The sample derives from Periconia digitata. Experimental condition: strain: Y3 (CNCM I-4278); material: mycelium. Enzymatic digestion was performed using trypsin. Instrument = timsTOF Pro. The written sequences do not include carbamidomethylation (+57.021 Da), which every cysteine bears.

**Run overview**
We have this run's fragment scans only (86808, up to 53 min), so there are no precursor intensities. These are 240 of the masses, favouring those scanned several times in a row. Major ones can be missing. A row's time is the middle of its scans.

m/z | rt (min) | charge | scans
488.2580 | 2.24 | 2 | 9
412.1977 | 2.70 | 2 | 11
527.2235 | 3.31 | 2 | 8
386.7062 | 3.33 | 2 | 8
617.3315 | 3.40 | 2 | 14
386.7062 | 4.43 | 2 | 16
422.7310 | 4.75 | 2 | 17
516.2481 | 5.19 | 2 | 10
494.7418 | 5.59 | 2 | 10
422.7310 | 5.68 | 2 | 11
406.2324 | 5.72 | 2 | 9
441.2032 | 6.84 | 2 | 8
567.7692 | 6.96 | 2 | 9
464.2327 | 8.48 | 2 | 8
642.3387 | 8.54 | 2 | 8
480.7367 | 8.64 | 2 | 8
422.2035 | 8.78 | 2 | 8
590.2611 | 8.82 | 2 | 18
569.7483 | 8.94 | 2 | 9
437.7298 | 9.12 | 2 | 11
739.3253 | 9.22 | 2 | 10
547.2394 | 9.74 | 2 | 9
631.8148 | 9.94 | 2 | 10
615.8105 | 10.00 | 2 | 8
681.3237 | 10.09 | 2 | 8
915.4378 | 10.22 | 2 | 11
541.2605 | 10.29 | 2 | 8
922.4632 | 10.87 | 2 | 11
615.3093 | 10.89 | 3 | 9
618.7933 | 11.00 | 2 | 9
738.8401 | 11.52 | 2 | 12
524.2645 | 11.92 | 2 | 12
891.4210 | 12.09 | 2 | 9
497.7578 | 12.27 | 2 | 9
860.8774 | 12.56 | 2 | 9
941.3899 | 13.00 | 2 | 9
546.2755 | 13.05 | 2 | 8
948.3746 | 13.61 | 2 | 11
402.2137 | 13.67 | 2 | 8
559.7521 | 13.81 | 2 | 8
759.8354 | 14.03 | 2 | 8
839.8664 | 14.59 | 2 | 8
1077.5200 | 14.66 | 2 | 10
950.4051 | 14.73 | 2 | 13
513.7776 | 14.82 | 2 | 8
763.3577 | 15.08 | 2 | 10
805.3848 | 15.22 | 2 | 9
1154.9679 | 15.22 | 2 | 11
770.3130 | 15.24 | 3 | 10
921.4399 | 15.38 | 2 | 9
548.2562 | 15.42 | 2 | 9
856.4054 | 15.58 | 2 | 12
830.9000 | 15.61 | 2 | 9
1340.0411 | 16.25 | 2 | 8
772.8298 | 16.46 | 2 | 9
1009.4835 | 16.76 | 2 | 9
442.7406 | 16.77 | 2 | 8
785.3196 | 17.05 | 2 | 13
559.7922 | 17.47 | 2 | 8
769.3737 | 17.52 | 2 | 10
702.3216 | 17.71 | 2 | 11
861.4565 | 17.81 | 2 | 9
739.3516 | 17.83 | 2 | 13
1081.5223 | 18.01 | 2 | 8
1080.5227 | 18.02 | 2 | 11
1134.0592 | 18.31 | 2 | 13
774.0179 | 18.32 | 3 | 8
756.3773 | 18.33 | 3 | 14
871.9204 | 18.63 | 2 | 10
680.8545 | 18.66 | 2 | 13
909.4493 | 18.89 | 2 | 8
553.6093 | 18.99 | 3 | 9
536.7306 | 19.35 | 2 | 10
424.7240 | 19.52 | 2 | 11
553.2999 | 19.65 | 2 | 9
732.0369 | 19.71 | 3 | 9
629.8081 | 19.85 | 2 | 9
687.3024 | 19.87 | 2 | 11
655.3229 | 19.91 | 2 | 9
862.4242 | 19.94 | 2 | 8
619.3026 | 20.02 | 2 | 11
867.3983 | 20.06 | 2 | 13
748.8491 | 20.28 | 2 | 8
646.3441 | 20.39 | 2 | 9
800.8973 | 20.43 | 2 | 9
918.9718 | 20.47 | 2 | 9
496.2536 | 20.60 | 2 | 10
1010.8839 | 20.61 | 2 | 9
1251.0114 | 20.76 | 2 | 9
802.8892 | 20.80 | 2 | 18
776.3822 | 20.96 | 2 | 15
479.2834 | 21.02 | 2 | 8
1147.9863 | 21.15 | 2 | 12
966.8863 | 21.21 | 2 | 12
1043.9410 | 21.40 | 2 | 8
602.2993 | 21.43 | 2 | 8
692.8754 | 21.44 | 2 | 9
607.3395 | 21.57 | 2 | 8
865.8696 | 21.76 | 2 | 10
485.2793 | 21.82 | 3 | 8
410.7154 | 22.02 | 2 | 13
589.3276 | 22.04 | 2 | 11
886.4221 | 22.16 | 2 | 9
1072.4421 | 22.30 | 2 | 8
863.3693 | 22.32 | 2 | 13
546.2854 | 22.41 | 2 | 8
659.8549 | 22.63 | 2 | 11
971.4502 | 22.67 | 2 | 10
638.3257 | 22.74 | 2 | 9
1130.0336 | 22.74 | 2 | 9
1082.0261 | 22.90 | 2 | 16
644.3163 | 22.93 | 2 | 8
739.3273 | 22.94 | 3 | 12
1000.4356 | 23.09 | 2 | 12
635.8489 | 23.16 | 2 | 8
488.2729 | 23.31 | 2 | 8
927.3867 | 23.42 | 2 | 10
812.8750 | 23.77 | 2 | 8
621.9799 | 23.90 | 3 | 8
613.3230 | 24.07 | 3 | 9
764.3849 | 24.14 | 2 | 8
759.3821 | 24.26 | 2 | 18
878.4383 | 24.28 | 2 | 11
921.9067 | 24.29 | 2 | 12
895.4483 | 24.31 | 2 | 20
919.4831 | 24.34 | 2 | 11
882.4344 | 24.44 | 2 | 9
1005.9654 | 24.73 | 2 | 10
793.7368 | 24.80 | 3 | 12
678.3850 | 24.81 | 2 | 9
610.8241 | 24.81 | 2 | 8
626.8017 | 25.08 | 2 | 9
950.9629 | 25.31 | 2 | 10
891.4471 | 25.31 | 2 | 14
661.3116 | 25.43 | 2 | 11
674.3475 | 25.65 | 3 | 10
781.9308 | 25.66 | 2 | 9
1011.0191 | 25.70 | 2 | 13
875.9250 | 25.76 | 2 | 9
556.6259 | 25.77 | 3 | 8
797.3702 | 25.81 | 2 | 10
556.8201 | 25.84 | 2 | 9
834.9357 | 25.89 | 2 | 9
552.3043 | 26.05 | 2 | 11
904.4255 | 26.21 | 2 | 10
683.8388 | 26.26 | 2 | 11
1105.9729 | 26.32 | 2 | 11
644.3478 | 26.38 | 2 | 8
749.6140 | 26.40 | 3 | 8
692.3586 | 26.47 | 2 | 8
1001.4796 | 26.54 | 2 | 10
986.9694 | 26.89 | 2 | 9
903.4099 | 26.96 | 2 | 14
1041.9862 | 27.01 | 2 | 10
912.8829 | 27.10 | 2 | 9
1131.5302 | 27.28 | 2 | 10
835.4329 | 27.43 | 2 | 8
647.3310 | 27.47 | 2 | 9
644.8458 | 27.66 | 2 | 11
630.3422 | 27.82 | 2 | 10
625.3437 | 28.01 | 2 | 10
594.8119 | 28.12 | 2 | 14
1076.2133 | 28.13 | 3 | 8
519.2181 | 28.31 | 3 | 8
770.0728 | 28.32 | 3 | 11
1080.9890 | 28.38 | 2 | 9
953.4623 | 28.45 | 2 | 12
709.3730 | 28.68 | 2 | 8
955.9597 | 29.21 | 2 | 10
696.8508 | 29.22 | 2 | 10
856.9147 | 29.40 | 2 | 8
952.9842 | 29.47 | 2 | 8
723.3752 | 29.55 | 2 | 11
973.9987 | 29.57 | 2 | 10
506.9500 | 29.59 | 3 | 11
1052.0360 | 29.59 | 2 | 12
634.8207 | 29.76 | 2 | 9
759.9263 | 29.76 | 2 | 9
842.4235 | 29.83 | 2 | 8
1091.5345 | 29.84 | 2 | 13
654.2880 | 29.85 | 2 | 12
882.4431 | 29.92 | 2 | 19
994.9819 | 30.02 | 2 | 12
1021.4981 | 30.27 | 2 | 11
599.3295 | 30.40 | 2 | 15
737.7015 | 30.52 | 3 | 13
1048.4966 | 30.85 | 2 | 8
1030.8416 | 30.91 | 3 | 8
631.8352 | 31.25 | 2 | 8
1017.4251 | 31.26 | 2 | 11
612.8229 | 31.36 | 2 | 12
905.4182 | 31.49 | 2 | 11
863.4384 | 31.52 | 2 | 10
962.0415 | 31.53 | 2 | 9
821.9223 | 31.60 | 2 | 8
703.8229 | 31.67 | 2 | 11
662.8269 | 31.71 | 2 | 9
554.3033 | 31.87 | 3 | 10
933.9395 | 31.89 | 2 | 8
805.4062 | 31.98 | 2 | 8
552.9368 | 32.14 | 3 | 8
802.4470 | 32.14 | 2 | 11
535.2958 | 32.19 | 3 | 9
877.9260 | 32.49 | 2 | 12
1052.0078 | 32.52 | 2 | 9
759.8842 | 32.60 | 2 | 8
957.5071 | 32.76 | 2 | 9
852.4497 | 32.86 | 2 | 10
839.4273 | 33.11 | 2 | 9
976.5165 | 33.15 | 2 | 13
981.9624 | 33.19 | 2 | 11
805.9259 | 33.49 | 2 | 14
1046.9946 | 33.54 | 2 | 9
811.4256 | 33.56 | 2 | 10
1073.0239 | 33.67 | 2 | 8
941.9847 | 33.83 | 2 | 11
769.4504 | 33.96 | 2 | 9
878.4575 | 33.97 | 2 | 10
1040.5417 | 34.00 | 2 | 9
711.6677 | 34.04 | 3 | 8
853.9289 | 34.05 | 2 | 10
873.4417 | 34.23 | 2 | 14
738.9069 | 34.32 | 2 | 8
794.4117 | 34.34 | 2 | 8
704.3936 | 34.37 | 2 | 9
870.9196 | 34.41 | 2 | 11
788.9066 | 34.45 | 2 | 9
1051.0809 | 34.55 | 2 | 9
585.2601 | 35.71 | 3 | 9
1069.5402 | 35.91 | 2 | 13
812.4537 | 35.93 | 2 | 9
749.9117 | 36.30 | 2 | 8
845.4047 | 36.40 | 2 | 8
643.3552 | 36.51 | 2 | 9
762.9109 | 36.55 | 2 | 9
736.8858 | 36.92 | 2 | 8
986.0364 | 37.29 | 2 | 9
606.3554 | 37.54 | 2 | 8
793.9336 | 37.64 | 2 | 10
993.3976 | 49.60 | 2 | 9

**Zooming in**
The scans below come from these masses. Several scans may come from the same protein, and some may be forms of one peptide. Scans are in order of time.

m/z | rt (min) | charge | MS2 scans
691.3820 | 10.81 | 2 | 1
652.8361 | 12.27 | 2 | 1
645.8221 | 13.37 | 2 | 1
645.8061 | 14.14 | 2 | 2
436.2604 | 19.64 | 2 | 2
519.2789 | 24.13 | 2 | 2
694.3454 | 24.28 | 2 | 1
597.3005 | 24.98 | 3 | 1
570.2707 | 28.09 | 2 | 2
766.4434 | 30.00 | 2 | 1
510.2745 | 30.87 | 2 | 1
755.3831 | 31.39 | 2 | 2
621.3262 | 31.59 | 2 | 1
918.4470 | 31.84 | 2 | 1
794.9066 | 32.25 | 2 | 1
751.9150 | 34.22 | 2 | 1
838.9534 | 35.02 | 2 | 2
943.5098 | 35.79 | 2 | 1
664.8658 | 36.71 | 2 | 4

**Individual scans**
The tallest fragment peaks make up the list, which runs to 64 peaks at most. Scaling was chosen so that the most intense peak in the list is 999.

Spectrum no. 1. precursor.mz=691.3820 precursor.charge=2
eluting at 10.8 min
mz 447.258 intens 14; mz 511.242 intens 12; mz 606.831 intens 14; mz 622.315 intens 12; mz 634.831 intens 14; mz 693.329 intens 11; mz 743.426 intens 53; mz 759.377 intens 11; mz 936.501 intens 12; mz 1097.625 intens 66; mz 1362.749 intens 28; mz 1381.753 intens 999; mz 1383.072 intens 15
Fragment ions:
* 743.426 = y7
* 1097.625 = y10 +PEK
* 511.242 = b5
* 936.501 = b9
* 622.315 = b6-NH3
Peptide matches:
1. LGNPEKPISPTTK (confidence 0.90)

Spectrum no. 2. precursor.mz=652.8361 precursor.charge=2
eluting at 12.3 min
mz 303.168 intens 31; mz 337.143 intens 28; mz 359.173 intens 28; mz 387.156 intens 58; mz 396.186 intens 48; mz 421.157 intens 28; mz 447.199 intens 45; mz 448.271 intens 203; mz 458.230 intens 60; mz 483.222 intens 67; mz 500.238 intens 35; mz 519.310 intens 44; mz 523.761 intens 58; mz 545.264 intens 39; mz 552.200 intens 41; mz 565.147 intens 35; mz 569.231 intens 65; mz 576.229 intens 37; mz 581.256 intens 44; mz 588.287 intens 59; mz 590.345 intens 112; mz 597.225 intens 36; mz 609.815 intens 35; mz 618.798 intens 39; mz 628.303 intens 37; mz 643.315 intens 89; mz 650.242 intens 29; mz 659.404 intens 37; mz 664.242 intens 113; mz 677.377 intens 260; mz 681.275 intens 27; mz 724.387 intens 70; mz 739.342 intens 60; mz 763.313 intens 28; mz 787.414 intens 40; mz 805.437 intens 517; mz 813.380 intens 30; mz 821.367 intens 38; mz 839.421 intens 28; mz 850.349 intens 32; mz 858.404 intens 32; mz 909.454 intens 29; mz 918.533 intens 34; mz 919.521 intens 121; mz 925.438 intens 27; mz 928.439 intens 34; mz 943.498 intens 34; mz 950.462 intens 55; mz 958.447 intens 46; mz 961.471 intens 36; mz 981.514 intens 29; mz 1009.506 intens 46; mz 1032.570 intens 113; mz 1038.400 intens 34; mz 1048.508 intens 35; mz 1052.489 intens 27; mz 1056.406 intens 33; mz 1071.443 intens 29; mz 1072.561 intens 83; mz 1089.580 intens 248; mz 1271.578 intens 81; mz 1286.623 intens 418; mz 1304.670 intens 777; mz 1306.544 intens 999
Fragment ions:
* 448.271 = y4
* 519.310 = y5 +A
* 590.345 = y6 +A
* 677.377 = y7 +S
* 805.437 = y8 +Q
* 918.533 = y9 +L
* 1032.570 = y10 +N
* 1089.580 = y11 +G
* 387.156 = b4
* 500.238 = b5 +L
* 628.303 = b6 +Q
* 958.447 = b10
* 787.414 = y8-H2O
* 1072.561 = y11-NH3
* 483.222 = b5-NH3
* 1304.670 = prec
Peptide matches:
1. SQGNLQSAATISK (confidence 0.99)

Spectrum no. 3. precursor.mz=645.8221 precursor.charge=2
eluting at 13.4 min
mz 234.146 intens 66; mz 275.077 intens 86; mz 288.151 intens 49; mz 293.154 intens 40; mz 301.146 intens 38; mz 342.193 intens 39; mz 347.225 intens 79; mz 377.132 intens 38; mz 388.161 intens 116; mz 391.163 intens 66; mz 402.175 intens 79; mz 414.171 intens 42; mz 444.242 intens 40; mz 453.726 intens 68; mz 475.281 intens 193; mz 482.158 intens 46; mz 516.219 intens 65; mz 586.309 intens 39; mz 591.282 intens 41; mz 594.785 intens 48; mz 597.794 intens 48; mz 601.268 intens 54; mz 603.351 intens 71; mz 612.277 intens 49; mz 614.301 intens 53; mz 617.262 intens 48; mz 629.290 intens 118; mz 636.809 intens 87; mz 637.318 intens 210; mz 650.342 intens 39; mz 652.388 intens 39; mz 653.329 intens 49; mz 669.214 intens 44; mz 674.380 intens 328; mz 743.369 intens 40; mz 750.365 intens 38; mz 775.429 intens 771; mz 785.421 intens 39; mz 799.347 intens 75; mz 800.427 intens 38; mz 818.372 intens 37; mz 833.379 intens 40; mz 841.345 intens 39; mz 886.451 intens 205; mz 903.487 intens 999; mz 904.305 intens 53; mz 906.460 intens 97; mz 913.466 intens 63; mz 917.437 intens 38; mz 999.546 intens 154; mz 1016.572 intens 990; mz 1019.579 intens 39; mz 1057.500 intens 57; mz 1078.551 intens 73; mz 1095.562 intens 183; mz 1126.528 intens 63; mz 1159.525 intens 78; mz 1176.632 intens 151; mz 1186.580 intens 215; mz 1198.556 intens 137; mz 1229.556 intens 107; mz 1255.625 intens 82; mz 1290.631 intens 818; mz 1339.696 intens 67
Fragment ions:
* 234.146 = y2 +SK
* 347.225 = y3 +L
* 475.281 = y4 +Q
* 603.351 = y5 +Q
* 674.380 = y6 +A
* 775.429 = y7 +T
* 903.487 = y8 +Q
* 1016.572 = y9 +L
* 275.077 = b2 +NC
* 388.161 = b3 +L
* 516.219 = b4 +Q
* 617.262 = b5 +T
* 1057.500 = b9
* 586.309 = y5-NH3
* 886.451 = y8-NH3
* 999.546 = y9-NH3
* 799.347 = b7-NH3
* 1126.528 = b10-H2O
* 636.809 = prec-H2O^2+
* 637.318 = prec-NH3^2+
* 1290.631 = prec
* 301.146 = int QTA
* 402.175 = int CLQ
Peptide matches:
1. NCLQTAQQLSK (confidence 0.99)

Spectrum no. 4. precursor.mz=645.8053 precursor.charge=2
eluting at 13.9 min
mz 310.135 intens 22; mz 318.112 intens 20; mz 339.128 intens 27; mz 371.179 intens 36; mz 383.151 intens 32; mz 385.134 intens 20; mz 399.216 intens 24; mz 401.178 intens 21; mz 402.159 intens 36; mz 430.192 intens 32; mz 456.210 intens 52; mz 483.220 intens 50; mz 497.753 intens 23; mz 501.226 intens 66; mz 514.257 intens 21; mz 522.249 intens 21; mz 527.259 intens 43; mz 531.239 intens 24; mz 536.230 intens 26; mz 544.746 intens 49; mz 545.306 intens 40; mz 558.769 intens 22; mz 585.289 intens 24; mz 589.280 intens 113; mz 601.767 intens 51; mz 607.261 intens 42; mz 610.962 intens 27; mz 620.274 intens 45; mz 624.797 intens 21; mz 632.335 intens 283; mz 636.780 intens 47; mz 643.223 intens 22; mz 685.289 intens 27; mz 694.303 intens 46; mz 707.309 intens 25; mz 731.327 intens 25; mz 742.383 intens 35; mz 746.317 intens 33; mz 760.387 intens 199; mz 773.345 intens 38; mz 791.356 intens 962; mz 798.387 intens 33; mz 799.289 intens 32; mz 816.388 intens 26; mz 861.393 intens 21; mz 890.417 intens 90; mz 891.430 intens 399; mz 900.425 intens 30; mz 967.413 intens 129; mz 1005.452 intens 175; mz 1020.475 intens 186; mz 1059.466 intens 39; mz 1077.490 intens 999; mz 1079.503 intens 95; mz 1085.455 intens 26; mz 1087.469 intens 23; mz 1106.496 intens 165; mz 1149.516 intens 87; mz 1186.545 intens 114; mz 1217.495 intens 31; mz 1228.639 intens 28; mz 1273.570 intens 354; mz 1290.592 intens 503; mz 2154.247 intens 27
Fragment ions:
* 545.306 = y4
* 632.335 = y5 +S
* 760.387 = y6 +Q
* 891.430 = y7 +M
* 1020.475 = y8 +E
* 1077.490 = y9 +G
* 746.317 = b7
* 742.383 = y6-H2O
* 383.151 = b4-NH3
* 318.112 = int GEM
Peptide matches:
1. NVGEMQSEQLR (confidence 0.99)

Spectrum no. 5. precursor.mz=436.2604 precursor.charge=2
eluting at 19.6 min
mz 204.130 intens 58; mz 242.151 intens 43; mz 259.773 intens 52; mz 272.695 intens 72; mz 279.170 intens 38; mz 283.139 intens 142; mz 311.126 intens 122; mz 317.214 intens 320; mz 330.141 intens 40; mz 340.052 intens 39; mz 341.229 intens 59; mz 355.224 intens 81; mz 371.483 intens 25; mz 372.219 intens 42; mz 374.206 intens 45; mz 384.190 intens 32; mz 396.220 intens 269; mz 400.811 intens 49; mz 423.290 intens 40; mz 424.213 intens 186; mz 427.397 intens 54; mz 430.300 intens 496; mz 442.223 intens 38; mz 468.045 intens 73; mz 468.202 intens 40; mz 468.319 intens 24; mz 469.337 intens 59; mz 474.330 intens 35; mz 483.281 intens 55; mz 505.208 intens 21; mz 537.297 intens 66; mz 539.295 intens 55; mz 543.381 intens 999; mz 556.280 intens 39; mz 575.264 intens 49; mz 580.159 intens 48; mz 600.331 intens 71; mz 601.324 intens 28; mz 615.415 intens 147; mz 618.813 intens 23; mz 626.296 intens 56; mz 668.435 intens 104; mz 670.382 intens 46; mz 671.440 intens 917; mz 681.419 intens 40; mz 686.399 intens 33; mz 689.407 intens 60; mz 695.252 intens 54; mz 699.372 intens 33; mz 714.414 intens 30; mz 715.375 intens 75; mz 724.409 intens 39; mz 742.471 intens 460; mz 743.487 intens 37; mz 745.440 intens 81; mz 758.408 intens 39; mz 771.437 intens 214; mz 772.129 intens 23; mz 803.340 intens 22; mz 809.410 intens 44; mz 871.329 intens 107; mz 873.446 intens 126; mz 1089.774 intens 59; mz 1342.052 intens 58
Fragment ions:
* 204.130 = y2 +GK
* 317.214 = y3 +L
* 430.300 = y4 +I
* 543.381 = y5 +I
* 671.440 = y7 +GA
* 742.471 = y8 +A
* 442.223 = b5
* 311.126 = b4-H2O
* 424.213 = b5-H2O
* 537.297 = b6-H2O
Peptide matches:
1. EAGAIILGK (confidence 0.99)

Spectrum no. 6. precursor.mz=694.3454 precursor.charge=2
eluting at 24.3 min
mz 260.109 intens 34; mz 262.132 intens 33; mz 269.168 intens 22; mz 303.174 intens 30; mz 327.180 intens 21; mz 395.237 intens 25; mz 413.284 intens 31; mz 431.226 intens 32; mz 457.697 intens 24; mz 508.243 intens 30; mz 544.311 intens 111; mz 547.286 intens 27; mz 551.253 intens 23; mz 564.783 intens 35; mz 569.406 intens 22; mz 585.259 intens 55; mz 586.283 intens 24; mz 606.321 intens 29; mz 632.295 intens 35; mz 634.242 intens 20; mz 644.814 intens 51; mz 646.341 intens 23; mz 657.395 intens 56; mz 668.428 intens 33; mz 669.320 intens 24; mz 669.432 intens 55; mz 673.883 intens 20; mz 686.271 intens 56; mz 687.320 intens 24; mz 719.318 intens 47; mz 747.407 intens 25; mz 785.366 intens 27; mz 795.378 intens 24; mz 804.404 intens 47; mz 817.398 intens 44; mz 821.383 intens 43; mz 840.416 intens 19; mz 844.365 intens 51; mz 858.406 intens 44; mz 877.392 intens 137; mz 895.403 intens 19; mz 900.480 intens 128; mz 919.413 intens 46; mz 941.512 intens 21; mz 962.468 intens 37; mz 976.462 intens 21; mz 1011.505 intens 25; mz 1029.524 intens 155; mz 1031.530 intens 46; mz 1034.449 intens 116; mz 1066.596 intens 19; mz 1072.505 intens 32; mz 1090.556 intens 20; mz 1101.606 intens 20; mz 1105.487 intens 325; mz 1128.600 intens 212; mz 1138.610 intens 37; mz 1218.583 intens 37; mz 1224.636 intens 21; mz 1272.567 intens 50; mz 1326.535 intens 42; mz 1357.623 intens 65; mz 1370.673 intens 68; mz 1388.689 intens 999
Fragment ions:
* 303.174 = y2 +QR
* 431.226 = y3 +Q
* 544.311 = y4 +L
* 657.395 = y5 +L
* 900.480 = y7 +NE
* 1029.524 = y8 +E
* 1128.600 = y9 +V
* 644.814 = y10^2+ +C
* 260.109 = b2 +VC
* 844.365 = b7
* 1011.505 = y8-H2O
Peptide matches:
1. VCVENELLQQR (confidence 0.99)

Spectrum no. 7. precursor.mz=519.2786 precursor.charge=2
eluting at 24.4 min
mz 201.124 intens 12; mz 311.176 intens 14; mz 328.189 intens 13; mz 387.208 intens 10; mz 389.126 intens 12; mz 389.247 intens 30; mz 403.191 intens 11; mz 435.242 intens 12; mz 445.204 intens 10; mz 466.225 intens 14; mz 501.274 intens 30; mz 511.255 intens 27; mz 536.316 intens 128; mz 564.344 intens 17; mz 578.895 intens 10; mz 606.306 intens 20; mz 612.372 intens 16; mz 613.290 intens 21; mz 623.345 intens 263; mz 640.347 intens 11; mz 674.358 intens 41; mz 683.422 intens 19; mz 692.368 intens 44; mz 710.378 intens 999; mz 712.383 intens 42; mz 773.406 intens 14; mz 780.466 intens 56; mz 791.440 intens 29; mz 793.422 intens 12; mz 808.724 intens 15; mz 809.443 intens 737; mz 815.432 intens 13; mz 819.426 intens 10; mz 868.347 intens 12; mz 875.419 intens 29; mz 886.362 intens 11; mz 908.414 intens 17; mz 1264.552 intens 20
Fragment ions:
* 389.247 = y3 +ITR
* 536.316 = y4 +F
* 623.345 = y5 +S
* 710.378 = y6 +S
* 809.443 = y7 +V
* 328.189 = b3 +EVV
* 692.368 = y6-H2O
* 791.440 = y7-H2O
* 201.124 = a2
Peptide matches:
1. EVVSSFITR (confidence 0.99)

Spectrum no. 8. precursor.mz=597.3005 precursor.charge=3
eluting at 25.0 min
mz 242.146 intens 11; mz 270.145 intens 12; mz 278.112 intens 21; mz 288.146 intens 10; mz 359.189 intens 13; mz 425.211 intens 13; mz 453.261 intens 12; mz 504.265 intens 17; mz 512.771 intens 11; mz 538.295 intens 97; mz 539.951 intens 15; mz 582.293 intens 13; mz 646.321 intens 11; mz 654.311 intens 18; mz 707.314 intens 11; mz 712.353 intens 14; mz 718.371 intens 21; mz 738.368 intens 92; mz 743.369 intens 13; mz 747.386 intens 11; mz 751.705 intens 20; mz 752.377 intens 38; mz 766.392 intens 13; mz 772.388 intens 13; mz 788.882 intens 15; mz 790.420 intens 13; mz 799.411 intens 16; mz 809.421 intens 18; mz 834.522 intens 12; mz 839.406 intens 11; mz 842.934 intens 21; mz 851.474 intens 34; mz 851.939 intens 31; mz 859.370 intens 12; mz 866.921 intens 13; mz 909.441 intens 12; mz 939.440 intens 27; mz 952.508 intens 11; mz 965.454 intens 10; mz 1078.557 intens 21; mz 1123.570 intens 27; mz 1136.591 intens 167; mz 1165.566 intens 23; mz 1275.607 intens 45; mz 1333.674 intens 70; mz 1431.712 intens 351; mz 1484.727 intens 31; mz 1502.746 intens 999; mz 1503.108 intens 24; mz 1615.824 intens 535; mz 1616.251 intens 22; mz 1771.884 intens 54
Fragment ions:
* 425.211 = y3 +YSR
* 538.295 = y4 +L
* 738.368 = y6 +AE
* 851.474 = y7 +L
* 952.508 = y8 +T
* 1136.591 = y10 +PS
* 1431.712 = y13 +GTH
* 1502.746 = y14 +A
* 1615.824 = y15 +L
* 851.939 = y16^2+ +S
* 359.189 = b4
* 654.311 = b7 +GTH
* 939.440 = b10 +PST
* 1123.570 = b12 +LA
* 1484.727 = y14-H2O
* 743.369 = y14-NH3^2+
* 799.411 = y15-H2O^2+
* 842.934 = y16-H2O^2+
* 270.145 = b3-H2O
* 242.146 = int LAG
Peptide matches:
1. SSLAGTHPSTLAELYSR (confidence 0.99)

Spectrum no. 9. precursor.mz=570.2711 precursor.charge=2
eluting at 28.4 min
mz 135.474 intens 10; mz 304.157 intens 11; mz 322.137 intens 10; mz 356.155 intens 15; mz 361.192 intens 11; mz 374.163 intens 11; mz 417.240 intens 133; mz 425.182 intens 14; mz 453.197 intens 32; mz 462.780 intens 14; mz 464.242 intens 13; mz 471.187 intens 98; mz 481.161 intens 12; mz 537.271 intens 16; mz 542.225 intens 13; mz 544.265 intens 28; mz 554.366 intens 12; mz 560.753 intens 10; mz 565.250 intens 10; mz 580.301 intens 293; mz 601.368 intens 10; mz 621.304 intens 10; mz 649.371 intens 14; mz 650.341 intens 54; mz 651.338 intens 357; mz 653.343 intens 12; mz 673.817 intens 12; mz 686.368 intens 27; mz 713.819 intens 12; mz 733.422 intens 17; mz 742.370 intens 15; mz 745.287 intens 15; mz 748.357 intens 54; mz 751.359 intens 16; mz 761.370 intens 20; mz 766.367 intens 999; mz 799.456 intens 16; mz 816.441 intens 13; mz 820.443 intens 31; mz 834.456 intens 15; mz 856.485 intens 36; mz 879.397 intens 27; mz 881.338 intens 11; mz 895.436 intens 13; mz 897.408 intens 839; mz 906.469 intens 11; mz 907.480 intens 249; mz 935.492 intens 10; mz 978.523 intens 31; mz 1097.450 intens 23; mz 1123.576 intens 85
Fragment ions:
* 304.157 = y2 +ER
* 417.240 = y3 +L
* 580.301 = y4 +Y
* 651.338 = y5 +A
* 766.367 = y6 +D
* 897.408 = y7 +M
* 748.357 = y6-H2O
* 879.397 = y7-H2O
* 356.155 = b3-H2O
* 471.187 = b4-H2O
* 542.225 = b5-H2O
Peptide matches:
1. ELMDAYLER (confidence 0.99)

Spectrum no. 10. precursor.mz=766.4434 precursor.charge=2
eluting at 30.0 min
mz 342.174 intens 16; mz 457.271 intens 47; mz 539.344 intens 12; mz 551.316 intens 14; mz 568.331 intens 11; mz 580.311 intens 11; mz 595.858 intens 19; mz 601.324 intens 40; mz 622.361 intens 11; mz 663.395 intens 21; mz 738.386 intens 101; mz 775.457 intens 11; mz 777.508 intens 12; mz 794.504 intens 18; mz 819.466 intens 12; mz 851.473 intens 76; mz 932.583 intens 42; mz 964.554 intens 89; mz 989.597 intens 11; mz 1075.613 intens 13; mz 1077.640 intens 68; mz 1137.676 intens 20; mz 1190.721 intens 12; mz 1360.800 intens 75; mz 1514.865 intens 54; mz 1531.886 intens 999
Fragment ions:
* 457.271 = y5
* 601.324 = y7 +GS
* 738.386 = y8 +H
* 851.473 = y9 +L
* 964.554 = y10 +L
* 1077.640 = y11 +I
* 1190.721 = y12 +I
* 595.858 = y12^2+
* 1360.800 = y14 +GL
* 342.174 = b4
* 568.331 = b6 +II
* 794.504 = b8 +LL
* 1075.613 = b11 +HGS
* 551.316 = b6-NH3
* 1531.886 = prec
Peptide matches:
1. GNGLIILLHGSPGVGK (confidence 0.90)

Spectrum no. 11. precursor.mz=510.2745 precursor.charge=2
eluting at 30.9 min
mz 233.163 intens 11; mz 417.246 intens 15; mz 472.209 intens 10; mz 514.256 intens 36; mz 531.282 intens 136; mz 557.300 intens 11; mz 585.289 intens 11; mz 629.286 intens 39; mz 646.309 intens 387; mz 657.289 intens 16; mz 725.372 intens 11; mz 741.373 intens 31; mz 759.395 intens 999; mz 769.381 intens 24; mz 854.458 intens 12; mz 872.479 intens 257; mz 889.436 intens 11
Fragment ions:
* 417.246 = y3 +IER
* 531.282 = y4 +N
* 646.309 = y5 +D
* 759.395 = y6 +L
* 872.479 = y7 +L
* 514.256 = y4-NH3
* 629.286 = y5-NH3
* 741.373 = y6-H2O
* 854.458 = y7-H2O
* 585.289 = b5-H2O
* 233.163 = a2
Peptide matches:
1. FLLDNIER (confidence 0.99)

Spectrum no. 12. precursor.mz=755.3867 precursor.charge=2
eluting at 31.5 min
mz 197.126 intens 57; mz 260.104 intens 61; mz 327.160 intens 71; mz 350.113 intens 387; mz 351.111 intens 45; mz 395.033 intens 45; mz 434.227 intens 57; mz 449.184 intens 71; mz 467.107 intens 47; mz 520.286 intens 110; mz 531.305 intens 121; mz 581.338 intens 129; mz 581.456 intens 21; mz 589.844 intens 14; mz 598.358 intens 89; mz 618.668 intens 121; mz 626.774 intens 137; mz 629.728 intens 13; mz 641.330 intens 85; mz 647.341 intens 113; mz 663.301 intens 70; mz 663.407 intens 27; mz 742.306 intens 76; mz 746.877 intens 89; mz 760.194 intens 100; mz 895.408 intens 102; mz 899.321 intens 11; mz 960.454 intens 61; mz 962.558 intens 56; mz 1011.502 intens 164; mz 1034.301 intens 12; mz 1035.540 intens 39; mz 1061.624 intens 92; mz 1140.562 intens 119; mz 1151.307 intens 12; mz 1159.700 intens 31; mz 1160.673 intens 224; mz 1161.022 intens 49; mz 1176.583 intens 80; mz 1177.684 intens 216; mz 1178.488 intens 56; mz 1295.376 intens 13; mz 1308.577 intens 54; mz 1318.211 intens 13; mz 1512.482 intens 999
Fragment ions:
* 350.113 = y3 +CGN
* 449.184 = y4 +V
* 1011.502 = y9
* 598.358 = b6
* 962.558 = b9 +LHN
* 1061.624 = b10 +V
* 531.305 = b10^2+
* 1160.673 = b11 +V
* 895.408 = y8-NH3
* 197.126 = b2-H2O
* 581.338 = b6-NH3
* 746.877 = prec-NH3^2+
Peptide matches:
1. ITGVQVLHNVVCGN (confidence 0.65)

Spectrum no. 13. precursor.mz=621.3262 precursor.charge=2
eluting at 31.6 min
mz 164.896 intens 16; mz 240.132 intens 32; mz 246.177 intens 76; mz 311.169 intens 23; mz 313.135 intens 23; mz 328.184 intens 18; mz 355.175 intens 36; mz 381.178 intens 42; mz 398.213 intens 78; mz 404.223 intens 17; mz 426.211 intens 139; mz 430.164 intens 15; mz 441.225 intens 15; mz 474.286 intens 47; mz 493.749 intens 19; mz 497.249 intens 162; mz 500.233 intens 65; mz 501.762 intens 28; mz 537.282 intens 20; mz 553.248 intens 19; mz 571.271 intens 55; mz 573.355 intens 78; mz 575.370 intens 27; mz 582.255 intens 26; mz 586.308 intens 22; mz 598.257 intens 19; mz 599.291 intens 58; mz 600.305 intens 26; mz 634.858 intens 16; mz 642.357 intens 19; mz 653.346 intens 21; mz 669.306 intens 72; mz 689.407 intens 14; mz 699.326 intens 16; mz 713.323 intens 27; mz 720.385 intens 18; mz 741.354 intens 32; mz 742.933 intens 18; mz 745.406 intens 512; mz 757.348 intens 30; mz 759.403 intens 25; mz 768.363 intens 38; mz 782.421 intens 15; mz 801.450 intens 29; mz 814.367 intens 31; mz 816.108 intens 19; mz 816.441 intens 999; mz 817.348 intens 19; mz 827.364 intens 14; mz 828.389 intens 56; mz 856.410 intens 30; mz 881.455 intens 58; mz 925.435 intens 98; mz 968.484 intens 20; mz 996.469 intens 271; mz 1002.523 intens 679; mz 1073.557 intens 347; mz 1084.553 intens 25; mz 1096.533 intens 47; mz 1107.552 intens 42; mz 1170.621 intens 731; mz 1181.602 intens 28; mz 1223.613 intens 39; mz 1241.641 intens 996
Fragment ions:
* 246.177 = y2 +VK
* 474.286 = y4 +LD
* 573.355 = y5 +V
* 745.406 = y7 +GD
* 816.441 = y8 +A
* 1002.523 = y9 +W
* 501.762 = y9^2+
* 1073.557 = y10 +A
* 537.282 = y10^2+
* 1170.621 = y11 +P
* 240.132 = b3 +APA
* 426.211 = b4 +W
* 497.249 = b5 +A
* 669.306 = b7 +GD
* 768.363 = b8 +V
* 881.455 = b9 +L
* 996.469 = b10 +D
* 398.213 = a4
* 968.484 = a10
* 1241.641 = prec
* 328.184 = int DVL
* 355.175 = int PAW
* 598.257 = int PAWAGD
Peptide matches:
1. APAWAGDVLDVK (confidence 0.99)

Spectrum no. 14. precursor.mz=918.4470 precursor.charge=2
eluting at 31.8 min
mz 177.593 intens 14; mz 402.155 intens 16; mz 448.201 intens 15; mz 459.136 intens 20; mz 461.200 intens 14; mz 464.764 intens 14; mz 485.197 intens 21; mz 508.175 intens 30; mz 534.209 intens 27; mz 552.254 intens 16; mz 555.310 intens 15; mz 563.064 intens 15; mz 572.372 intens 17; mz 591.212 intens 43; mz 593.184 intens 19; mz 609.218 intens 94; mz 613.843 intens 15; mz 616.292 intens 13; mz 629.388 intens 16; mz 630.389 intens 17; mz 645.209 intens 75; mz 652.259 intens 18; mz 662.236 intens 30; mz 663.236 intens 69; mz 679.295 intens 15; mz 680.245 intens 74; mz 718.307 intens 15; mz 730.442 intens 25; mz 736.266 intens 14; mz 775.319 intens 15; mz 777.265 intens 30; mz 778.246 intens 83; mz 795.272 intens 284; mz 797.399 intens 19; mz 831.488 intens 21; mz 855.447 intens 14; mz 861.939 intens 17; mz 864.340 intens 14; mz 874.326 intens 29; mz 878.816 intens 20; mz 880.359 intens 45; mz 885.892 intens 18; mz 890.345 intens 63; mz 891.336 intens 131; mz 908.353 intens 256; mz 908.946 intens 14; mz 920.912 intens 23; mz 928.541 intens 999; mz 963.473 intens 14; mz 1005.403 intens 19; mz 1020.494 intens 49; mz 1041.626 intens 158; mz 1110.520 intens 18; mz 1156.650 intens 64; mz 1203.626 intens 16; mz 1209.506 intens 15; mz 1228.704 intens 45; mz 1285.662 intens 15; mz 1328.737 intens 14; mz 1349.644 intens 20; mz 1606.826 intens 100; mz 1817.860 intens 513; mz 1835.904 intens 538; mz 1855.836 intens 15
Fragment ions:
* 572.372 = y6
* 629.388 = y7 +G
* 730.442 = y8 +T
* 831.488 = y9 +T
* 928.541 = y10 +P
* 1041.626 = y11 +I
* 1156.650 = y12 +D
* 1328.737 = y14 +TA
* 1606.826 = y16 +YD
* 609.218 = b5
* 680.245 = b6 +A
* 795.272 = b7 +D
* 908.353 = b8 +I
* 1005.403 = b9 +P
* 662.236 = b6-H2O
* 777.265 = b7-H2O
* 778.246 = b7-NH3
* 890.345 = b8-H2O
* 891.336 = b8-NH3
* 880.359 = a8
Peptide matches:
1. DNYDTADIPTTGGALALK (confidence 0.99)
Further peaks fit a co-eluting peptide: LGSEVESIGGTPIFEDGK [z=2] - y4 448.201, y9 963.473, y10 1020.494, y13 1349.644

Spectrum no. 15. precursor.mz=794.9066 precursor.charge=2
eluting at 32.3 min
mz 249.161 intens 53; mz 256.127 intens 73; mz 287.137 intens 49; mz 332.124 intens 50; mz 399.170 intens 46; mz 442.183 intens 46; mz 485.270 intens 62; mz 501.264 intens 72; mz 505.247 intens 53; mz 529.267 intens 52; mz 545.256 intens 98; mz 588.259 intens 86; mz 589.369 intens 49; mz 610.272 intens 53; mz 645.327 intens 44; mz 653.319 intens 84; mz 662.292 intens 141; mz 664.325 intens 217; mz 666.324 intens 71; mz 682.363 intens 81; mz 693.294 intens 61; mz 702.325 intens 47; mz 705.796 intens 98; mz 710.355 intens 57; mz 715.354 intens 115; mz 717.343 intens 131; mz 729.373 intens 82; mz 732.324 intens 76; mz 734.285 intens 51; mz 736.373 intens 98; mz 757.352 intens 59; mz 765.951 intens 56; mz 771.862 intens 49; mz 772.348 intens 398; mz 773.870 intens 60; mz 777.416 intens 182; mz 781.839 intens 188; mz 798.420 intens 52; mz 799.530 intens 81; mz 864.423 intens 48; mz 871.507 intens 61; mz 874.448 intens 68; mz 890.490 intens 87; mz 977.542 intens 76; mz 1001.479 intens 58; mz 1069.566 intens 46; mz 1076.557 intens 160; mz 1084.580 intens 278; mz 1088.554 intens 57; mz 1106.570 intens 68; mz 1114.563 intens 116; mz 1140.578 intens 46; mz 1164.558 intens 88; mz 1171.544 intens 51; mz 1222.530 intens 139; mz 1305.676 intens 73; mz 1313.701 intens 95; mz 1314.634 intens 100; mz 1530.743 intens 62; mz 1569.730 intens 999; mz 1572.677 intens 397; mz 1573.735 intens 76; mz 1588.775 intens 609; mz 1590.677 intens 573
Fragment ions:
* 501.264 = y4
* 664.325 = y5 +Y
* 777.416 = y6 +I
* 890.490 = y7 +I
* 1076.557 = y9 +DA
* 1088.554 = b10
* 1314.634 = b12 +PE
* 610.272 = b6-H2O
Peptide matches:
1. AVNDLDAIIYPEQK (confidence 0.90)

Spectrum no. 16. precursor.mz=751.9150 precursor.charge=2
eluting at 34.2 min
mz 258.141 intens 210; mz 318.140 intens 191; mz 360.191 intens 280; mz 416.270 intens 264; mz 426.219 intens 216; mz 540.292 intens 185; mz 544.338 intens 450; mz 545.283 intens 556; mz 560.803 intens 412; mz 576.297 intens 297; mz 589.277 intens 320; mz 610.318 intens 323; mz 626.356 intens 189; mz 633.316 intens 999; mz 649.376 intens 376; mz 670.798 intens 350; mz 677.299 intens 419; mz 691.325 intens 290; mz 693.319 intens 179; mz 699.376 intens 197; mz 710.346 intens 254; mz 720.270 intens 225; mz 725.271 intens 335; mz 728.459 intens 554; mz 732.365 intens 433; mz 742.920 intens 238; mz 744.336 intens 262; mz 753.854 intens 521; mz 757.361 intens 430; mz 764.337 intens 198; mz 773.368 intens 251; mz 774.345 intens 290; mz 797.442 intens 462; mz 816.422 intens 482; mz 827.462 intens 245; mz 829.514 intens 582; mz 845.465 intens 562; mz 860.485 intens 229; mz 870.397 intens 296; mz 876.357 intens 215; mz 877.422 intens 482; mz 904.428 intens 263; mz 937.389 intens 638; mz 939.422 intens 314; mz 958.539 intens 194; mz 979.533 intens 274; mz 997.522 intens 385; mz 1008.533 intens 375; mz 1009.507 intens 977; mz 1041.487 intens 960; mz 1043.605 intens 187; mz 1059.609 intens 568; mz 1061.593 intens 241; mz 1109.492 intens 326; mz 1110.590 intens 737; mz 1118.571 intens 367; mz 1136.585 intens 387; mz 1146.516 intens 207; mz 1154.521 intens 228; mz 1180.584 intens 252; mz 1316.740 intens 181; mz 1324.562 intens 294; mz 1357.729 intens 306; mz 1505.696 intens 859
Fragment ions:
* 544.338 = y5
* 728.459 = y7 +LA
* 829.514 = y8 +T
* 958.539 = y9 +E
* 1059.609 = y10 +T
* 1316.740 = y13 +SGL
* 545.283 = b6
* 258.141 = y2-NH3
* 757.361 = b8-H2O
* 742.920 = prec-H2O^2+
Peptide matches:
1. SVSGLTETLAGVIQK (confidence 0.90)

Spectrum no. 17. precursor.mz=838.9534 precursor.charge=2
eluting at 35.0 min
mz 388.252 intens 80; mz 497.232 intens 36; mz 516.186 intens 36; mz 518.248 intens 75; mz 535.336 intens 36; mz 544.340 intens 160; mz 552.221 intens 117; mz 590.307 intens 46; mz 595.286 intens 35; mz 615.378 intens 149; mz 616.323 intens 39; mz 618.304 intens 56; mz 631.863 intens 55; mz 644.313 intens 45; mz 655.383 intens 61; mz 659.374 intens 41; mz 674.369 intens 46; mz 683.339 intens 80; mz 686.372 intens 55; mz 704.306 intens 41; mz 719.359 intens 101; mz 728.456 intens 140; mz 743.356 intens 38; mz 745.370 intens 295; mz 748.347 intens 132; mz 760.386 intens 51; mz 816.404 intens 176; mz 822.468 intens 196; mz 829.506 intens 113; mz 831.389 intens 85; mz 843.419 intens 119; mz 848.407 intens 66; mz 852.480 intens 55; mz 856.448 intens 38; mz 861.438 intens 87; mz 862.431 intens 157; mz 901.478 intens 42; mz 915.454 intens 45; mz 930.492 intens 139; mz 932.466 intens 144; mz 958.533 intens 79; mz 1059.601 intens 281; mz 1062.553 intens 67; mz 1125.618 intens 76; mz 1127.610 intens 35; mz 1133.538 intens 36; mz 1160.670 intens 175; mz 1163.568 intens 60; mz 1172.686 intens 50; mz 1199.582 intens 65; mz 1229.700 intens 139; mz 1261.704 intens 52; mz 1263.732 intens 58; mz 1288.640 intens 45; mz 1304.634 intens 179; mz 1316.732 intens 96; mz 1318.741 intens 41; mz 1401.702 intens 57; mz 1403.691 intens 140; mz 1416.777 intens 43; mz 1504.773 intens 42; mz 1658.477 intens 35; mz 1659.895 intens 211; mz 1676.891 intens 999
Compared with scan 16, this peptide measures about 174.08 Da heavier. Recurring here: that scan's y5, y7, y8, y10 and y13. Moved by the same mass: that scan's b6 to 719.359 (b8 here).
Fragment ions:
* 388.252 = y3 +IQK
* 544.340 = y5 +GV
* 615.378 = y6 +A
* 728.456 = y7 +L
* 829.506 = y8 +T
* 1059.601 = y10 +TE
* 1172.686 = y11 +L
* 1229.700 = y12 +G
* 1316.732 = y13 +S
* 618.304 = b7
* 719.359 = b8 +T
* 590.307 = a7
* 1676.891 = prec
Peptide matches:
1. SSSVSGLTETLAGVIQK (confidence 0.99)

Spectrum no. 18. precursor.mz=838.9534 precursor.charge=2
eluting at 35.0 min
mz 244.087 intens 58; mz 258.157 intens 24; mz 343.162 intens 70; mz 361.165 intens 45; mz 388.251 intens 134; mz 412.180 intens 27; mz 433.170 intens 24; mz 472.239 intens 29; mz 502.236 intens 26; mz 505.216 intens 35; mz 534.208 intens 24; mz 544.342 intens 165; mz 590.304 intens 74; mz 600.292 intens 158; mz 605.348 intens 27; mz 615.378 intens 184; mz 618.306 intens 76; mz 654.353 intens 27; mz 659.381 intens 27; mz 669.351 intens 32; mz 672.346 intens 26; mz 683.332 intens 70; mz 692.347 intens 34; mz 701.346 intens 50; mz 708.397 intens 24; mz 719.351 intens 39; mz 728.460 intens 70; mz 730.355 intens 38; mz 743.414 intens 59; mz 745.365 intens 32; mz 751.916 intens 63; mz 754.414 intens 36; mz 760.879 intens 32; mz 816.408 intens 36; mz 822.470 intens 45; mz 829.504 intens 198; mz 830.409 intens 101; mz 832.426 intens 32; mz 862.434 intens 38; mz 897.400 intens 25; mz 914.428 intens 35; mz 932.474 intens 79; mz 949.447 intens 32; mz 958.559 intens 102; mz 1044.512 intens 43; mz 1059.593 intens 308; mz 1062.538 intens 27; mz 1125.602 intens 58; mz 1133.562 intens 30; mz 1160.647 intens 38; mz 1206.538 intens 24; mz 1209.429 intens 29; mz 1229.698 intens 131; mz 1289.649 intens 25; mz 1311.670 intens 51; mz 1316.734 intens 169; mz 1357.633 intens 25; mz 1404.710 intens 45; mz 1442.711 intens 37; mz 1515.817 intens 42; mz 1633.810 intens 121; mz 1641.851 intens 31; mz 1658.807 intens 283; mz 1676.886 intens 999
The same precursor as scan 17 and at about the same time. Recurring here: that scan's y3, y5, y6, y7, y8, y10, y12 and y13.
Fragment ions:
* 388.251 = y3 +IQK
* 544.342 = y5 +GV
* 615.378 = y6 +A
* 728.460 = y7 +L
* 829.504 = y8 +T
* 958.559 = y9 +E
* 1059.593 = y10 +T
* 1229.698 = y12 +GL
* 1316.734 = y13 +S
* 708.397 = y14^2+ +V
* 751.916 = y15^2+ +S
* 361.165 = b4
* 505.216 = b6 +SG
* 618.306 = b7 +L
* 719.351 = b8 +T
* 949.447 = b10 +ET
* 1062.538 = b11 +L
* 1133.562 = b12 +A
* 1289.649 = b14 +GV
* 743.414 = y15-NH3^2+
* 244.087 = b3-H2O
* 343.162 = b4-H2O
* 600.292 = b7-H2O
* 701.346 = b8-H2O
* 1044.512 = b11-H2O
* 1676.886 = prec
Peptide matches:
1. SSSVSGLTETLAGVIQK (confidence 0.99)

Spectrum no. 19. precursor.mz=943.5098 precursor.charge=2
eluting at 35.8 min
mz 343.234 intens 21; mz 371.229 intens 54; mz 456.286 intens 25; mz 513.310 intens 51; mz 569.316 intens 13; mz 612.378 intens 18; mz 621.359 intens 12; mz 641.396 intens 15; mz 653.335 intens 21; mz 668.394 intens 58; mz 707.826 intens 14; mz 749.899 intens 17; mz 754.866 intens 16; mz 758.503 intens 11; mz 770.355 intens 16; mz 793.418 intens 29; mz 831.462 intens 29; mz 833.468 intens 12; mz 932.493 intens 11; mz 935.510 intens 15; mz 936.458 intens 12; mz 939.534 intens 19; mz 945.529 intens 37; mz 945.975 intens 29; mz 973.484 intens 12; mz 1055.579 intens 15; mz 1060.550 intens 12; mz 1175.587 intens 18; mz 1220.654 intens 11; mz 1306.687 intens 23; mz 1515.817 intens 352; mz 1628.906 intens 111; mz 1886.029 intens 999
Fragment ions:
* 456.286 = y4
* 513.310 = y5 +G
* 612.378 = y6 +V
* 1055.579 = y10
* 653.335 = y12^2+ +SY
* 1515.817 = y14 +PI
* 1628.906 = y15 +I
* 371.229 = b4
* 668.394 = b7 +PIS
* 831.462 = b8 +Y
* 932.493 = b9 +T
* 1060.550 = b10 +Q
* 1175.587 = b11 +D
* 749.899 = y14-NH3^2+
* 343.234 = a4
* 1886.029 = prec
Peptide matches:
1. TGVIPISYTQDVVGPIAR (confidence 0.99)

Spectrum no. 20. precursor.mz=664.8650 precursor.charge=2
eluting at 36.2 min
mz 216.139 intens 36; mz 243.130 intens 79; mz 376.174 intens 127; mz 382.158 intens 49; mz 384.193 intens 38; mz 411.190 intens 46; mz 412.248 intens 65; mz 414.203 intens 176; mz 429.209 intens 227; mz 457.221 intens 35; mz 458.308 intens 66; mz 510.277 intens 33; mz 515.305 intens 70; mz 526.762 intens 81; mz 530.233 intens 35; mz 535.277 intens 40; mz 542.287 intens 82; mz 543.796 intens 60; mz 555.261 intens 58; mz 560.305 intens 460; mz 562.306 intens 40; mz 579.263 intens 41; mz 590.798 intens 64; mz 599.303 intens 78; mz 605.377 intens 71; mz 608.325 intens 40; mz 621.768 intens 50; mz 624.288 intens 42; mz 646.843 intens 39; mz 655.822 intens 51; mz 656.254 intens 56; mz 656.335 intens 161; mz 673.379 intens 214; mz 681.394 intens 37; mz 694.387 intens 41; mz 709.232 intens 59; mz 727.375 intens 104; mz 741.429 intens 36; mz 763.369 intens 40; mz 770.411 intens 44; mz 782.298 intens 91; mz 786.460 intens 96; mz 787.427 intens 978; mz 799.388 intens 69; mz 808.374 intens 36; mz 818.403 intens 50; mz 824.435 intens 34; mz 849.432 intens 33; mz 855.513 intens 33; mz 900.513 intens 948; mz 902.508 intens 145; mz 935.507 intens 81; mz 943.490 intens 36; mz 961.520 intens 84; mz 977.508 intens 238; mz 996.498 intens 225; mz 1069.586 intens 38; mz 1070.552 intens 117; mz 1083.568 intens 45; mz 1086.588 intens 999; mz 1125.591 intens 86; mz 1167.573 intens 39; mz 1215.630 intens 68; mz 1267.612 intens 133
Fragment ions:
* 376.174 = y3 +NDK
* 560.305 = y5 +AL
* 673.379 = y6 +I
* 787.427 = y7 +N
* 900.513 = y8 +I
* 1086.588 = y9 +W
* 543.796 = y9^2+
* 1215.630 = y10 +E
* 608.325 = y10^2+
* 243.130 = b2 +LE
* 429.209 = b3 +W
* 542.287 = b4 +I
* 656.335 = b5 +N
* 770.411 = y7-NH3
* 1069.586 = y9-NH3
* 535.277 = y9-NH3^2+
* 599.303 = y10-H2O^2+
Peptide matches:
1. LEWINIALNDK (confidence 0.99)

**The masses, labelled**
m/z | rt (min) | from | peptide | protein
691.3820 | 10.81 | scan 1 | LGNPEKPISPTTK | AAA+ ATPase domain-containing protein (A0A9W4U323)
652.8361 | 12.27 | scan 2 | SQGNLQSAATISK | AAA+ ATPase domain-containing protein (A0A9W4U323)
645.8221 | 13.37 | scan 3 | NCLQTAQQLSK | AAA+ ATPase domain-containing protein (A0A9W4U323)
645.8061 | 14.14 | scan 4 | NVGEMQSEQLR | AAA+ ATPase domain-containing protein (A0A9W4U323)
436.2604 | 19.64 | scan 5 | EAGAIILGK | Amidase domain-containing protein (A0A9W4XU12)
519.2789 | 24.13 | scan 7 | EVVSSFITR | Amidase domain-containing protein (A0A9W4XU12)
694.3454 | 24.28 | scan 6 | VCVENELLQQR | AAA+ ATPase domain-containing protein (A0A9W4U323)
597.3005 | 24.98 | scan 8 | SSLAGTHPSTLAELYSR | Amidase domain-containing protein (A0A9W4XU12)
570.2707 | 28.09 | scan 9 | ELMDAYLER | Amidase domain-containing protein (A0A9W4XU12)
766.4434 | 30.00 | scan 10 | GNGLIILLHGSPGVGK | AAA+ ATPase domain-containing protein (A0A9W4U323)
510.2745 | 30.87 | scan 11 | FLLDNIER | AAA+ ATPase domain-containing protein (A0A9W4U323)
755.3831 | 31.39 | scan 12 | ITGVQVLHNVVCGN (uncertain) | AAA+ ATPase domain-containing protein (A0A9W4U323), if the peptide is right
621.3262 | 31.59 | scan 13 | APAWAGDVLDVK | Amidase domain-containing protein (A0A9W4XU12)
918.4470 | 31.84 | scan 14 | DNYDTADIPTTGGALALK | Amidase domain-containing protein (A0A9W4XU12)
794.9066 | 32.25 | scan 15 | AVNDLDAIIYPEQK | Amidase domain-containing protein (A0A9W4XU12)
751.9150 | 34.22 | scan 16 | SVSGLTETLAGVIQK | AAA+ ATPase domain-containing protein (A0A9W4U323)
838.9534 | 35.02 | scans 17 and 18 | SSSVSGLTETLAGVIQK | AAA+ ATPase domain-containing protein (A0A9W4U323)
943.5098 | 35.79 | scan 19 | TGVIPISYTQDVVGPIAR | Amidase domain-containing protein (A0A9W4XU12)
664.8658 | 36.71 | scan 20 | LEWINIALNDK | AAA+ ATPase domain-containing protein (A0A9W4U323)

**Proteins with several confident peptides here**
- Scans 1, 2, 3, 4, 6, 10, 11, 16, 17, 18 and 20: 10 peptides of AAA+ ATPase domain-containing protein (PDIGIT_LOCUS481, A0A9W4U323). These scans cover residues 20-32, 195-211, 229-247, 251-263, 377-398, 732-747 and 906-916 of its 959 residues. Scan 12 may belong here too.
- Scans 5, 7, 8, 9, 13, 14, 15 and 19: 8 peptides of Amidase domain-containing protein (PDIGIT_LOCUS5859, A0A9W4XU12). These scans cover residues 49-57, 104-121, 137-145, 225-242, 354-379, 431-444 and 520-531 of its 555 residues.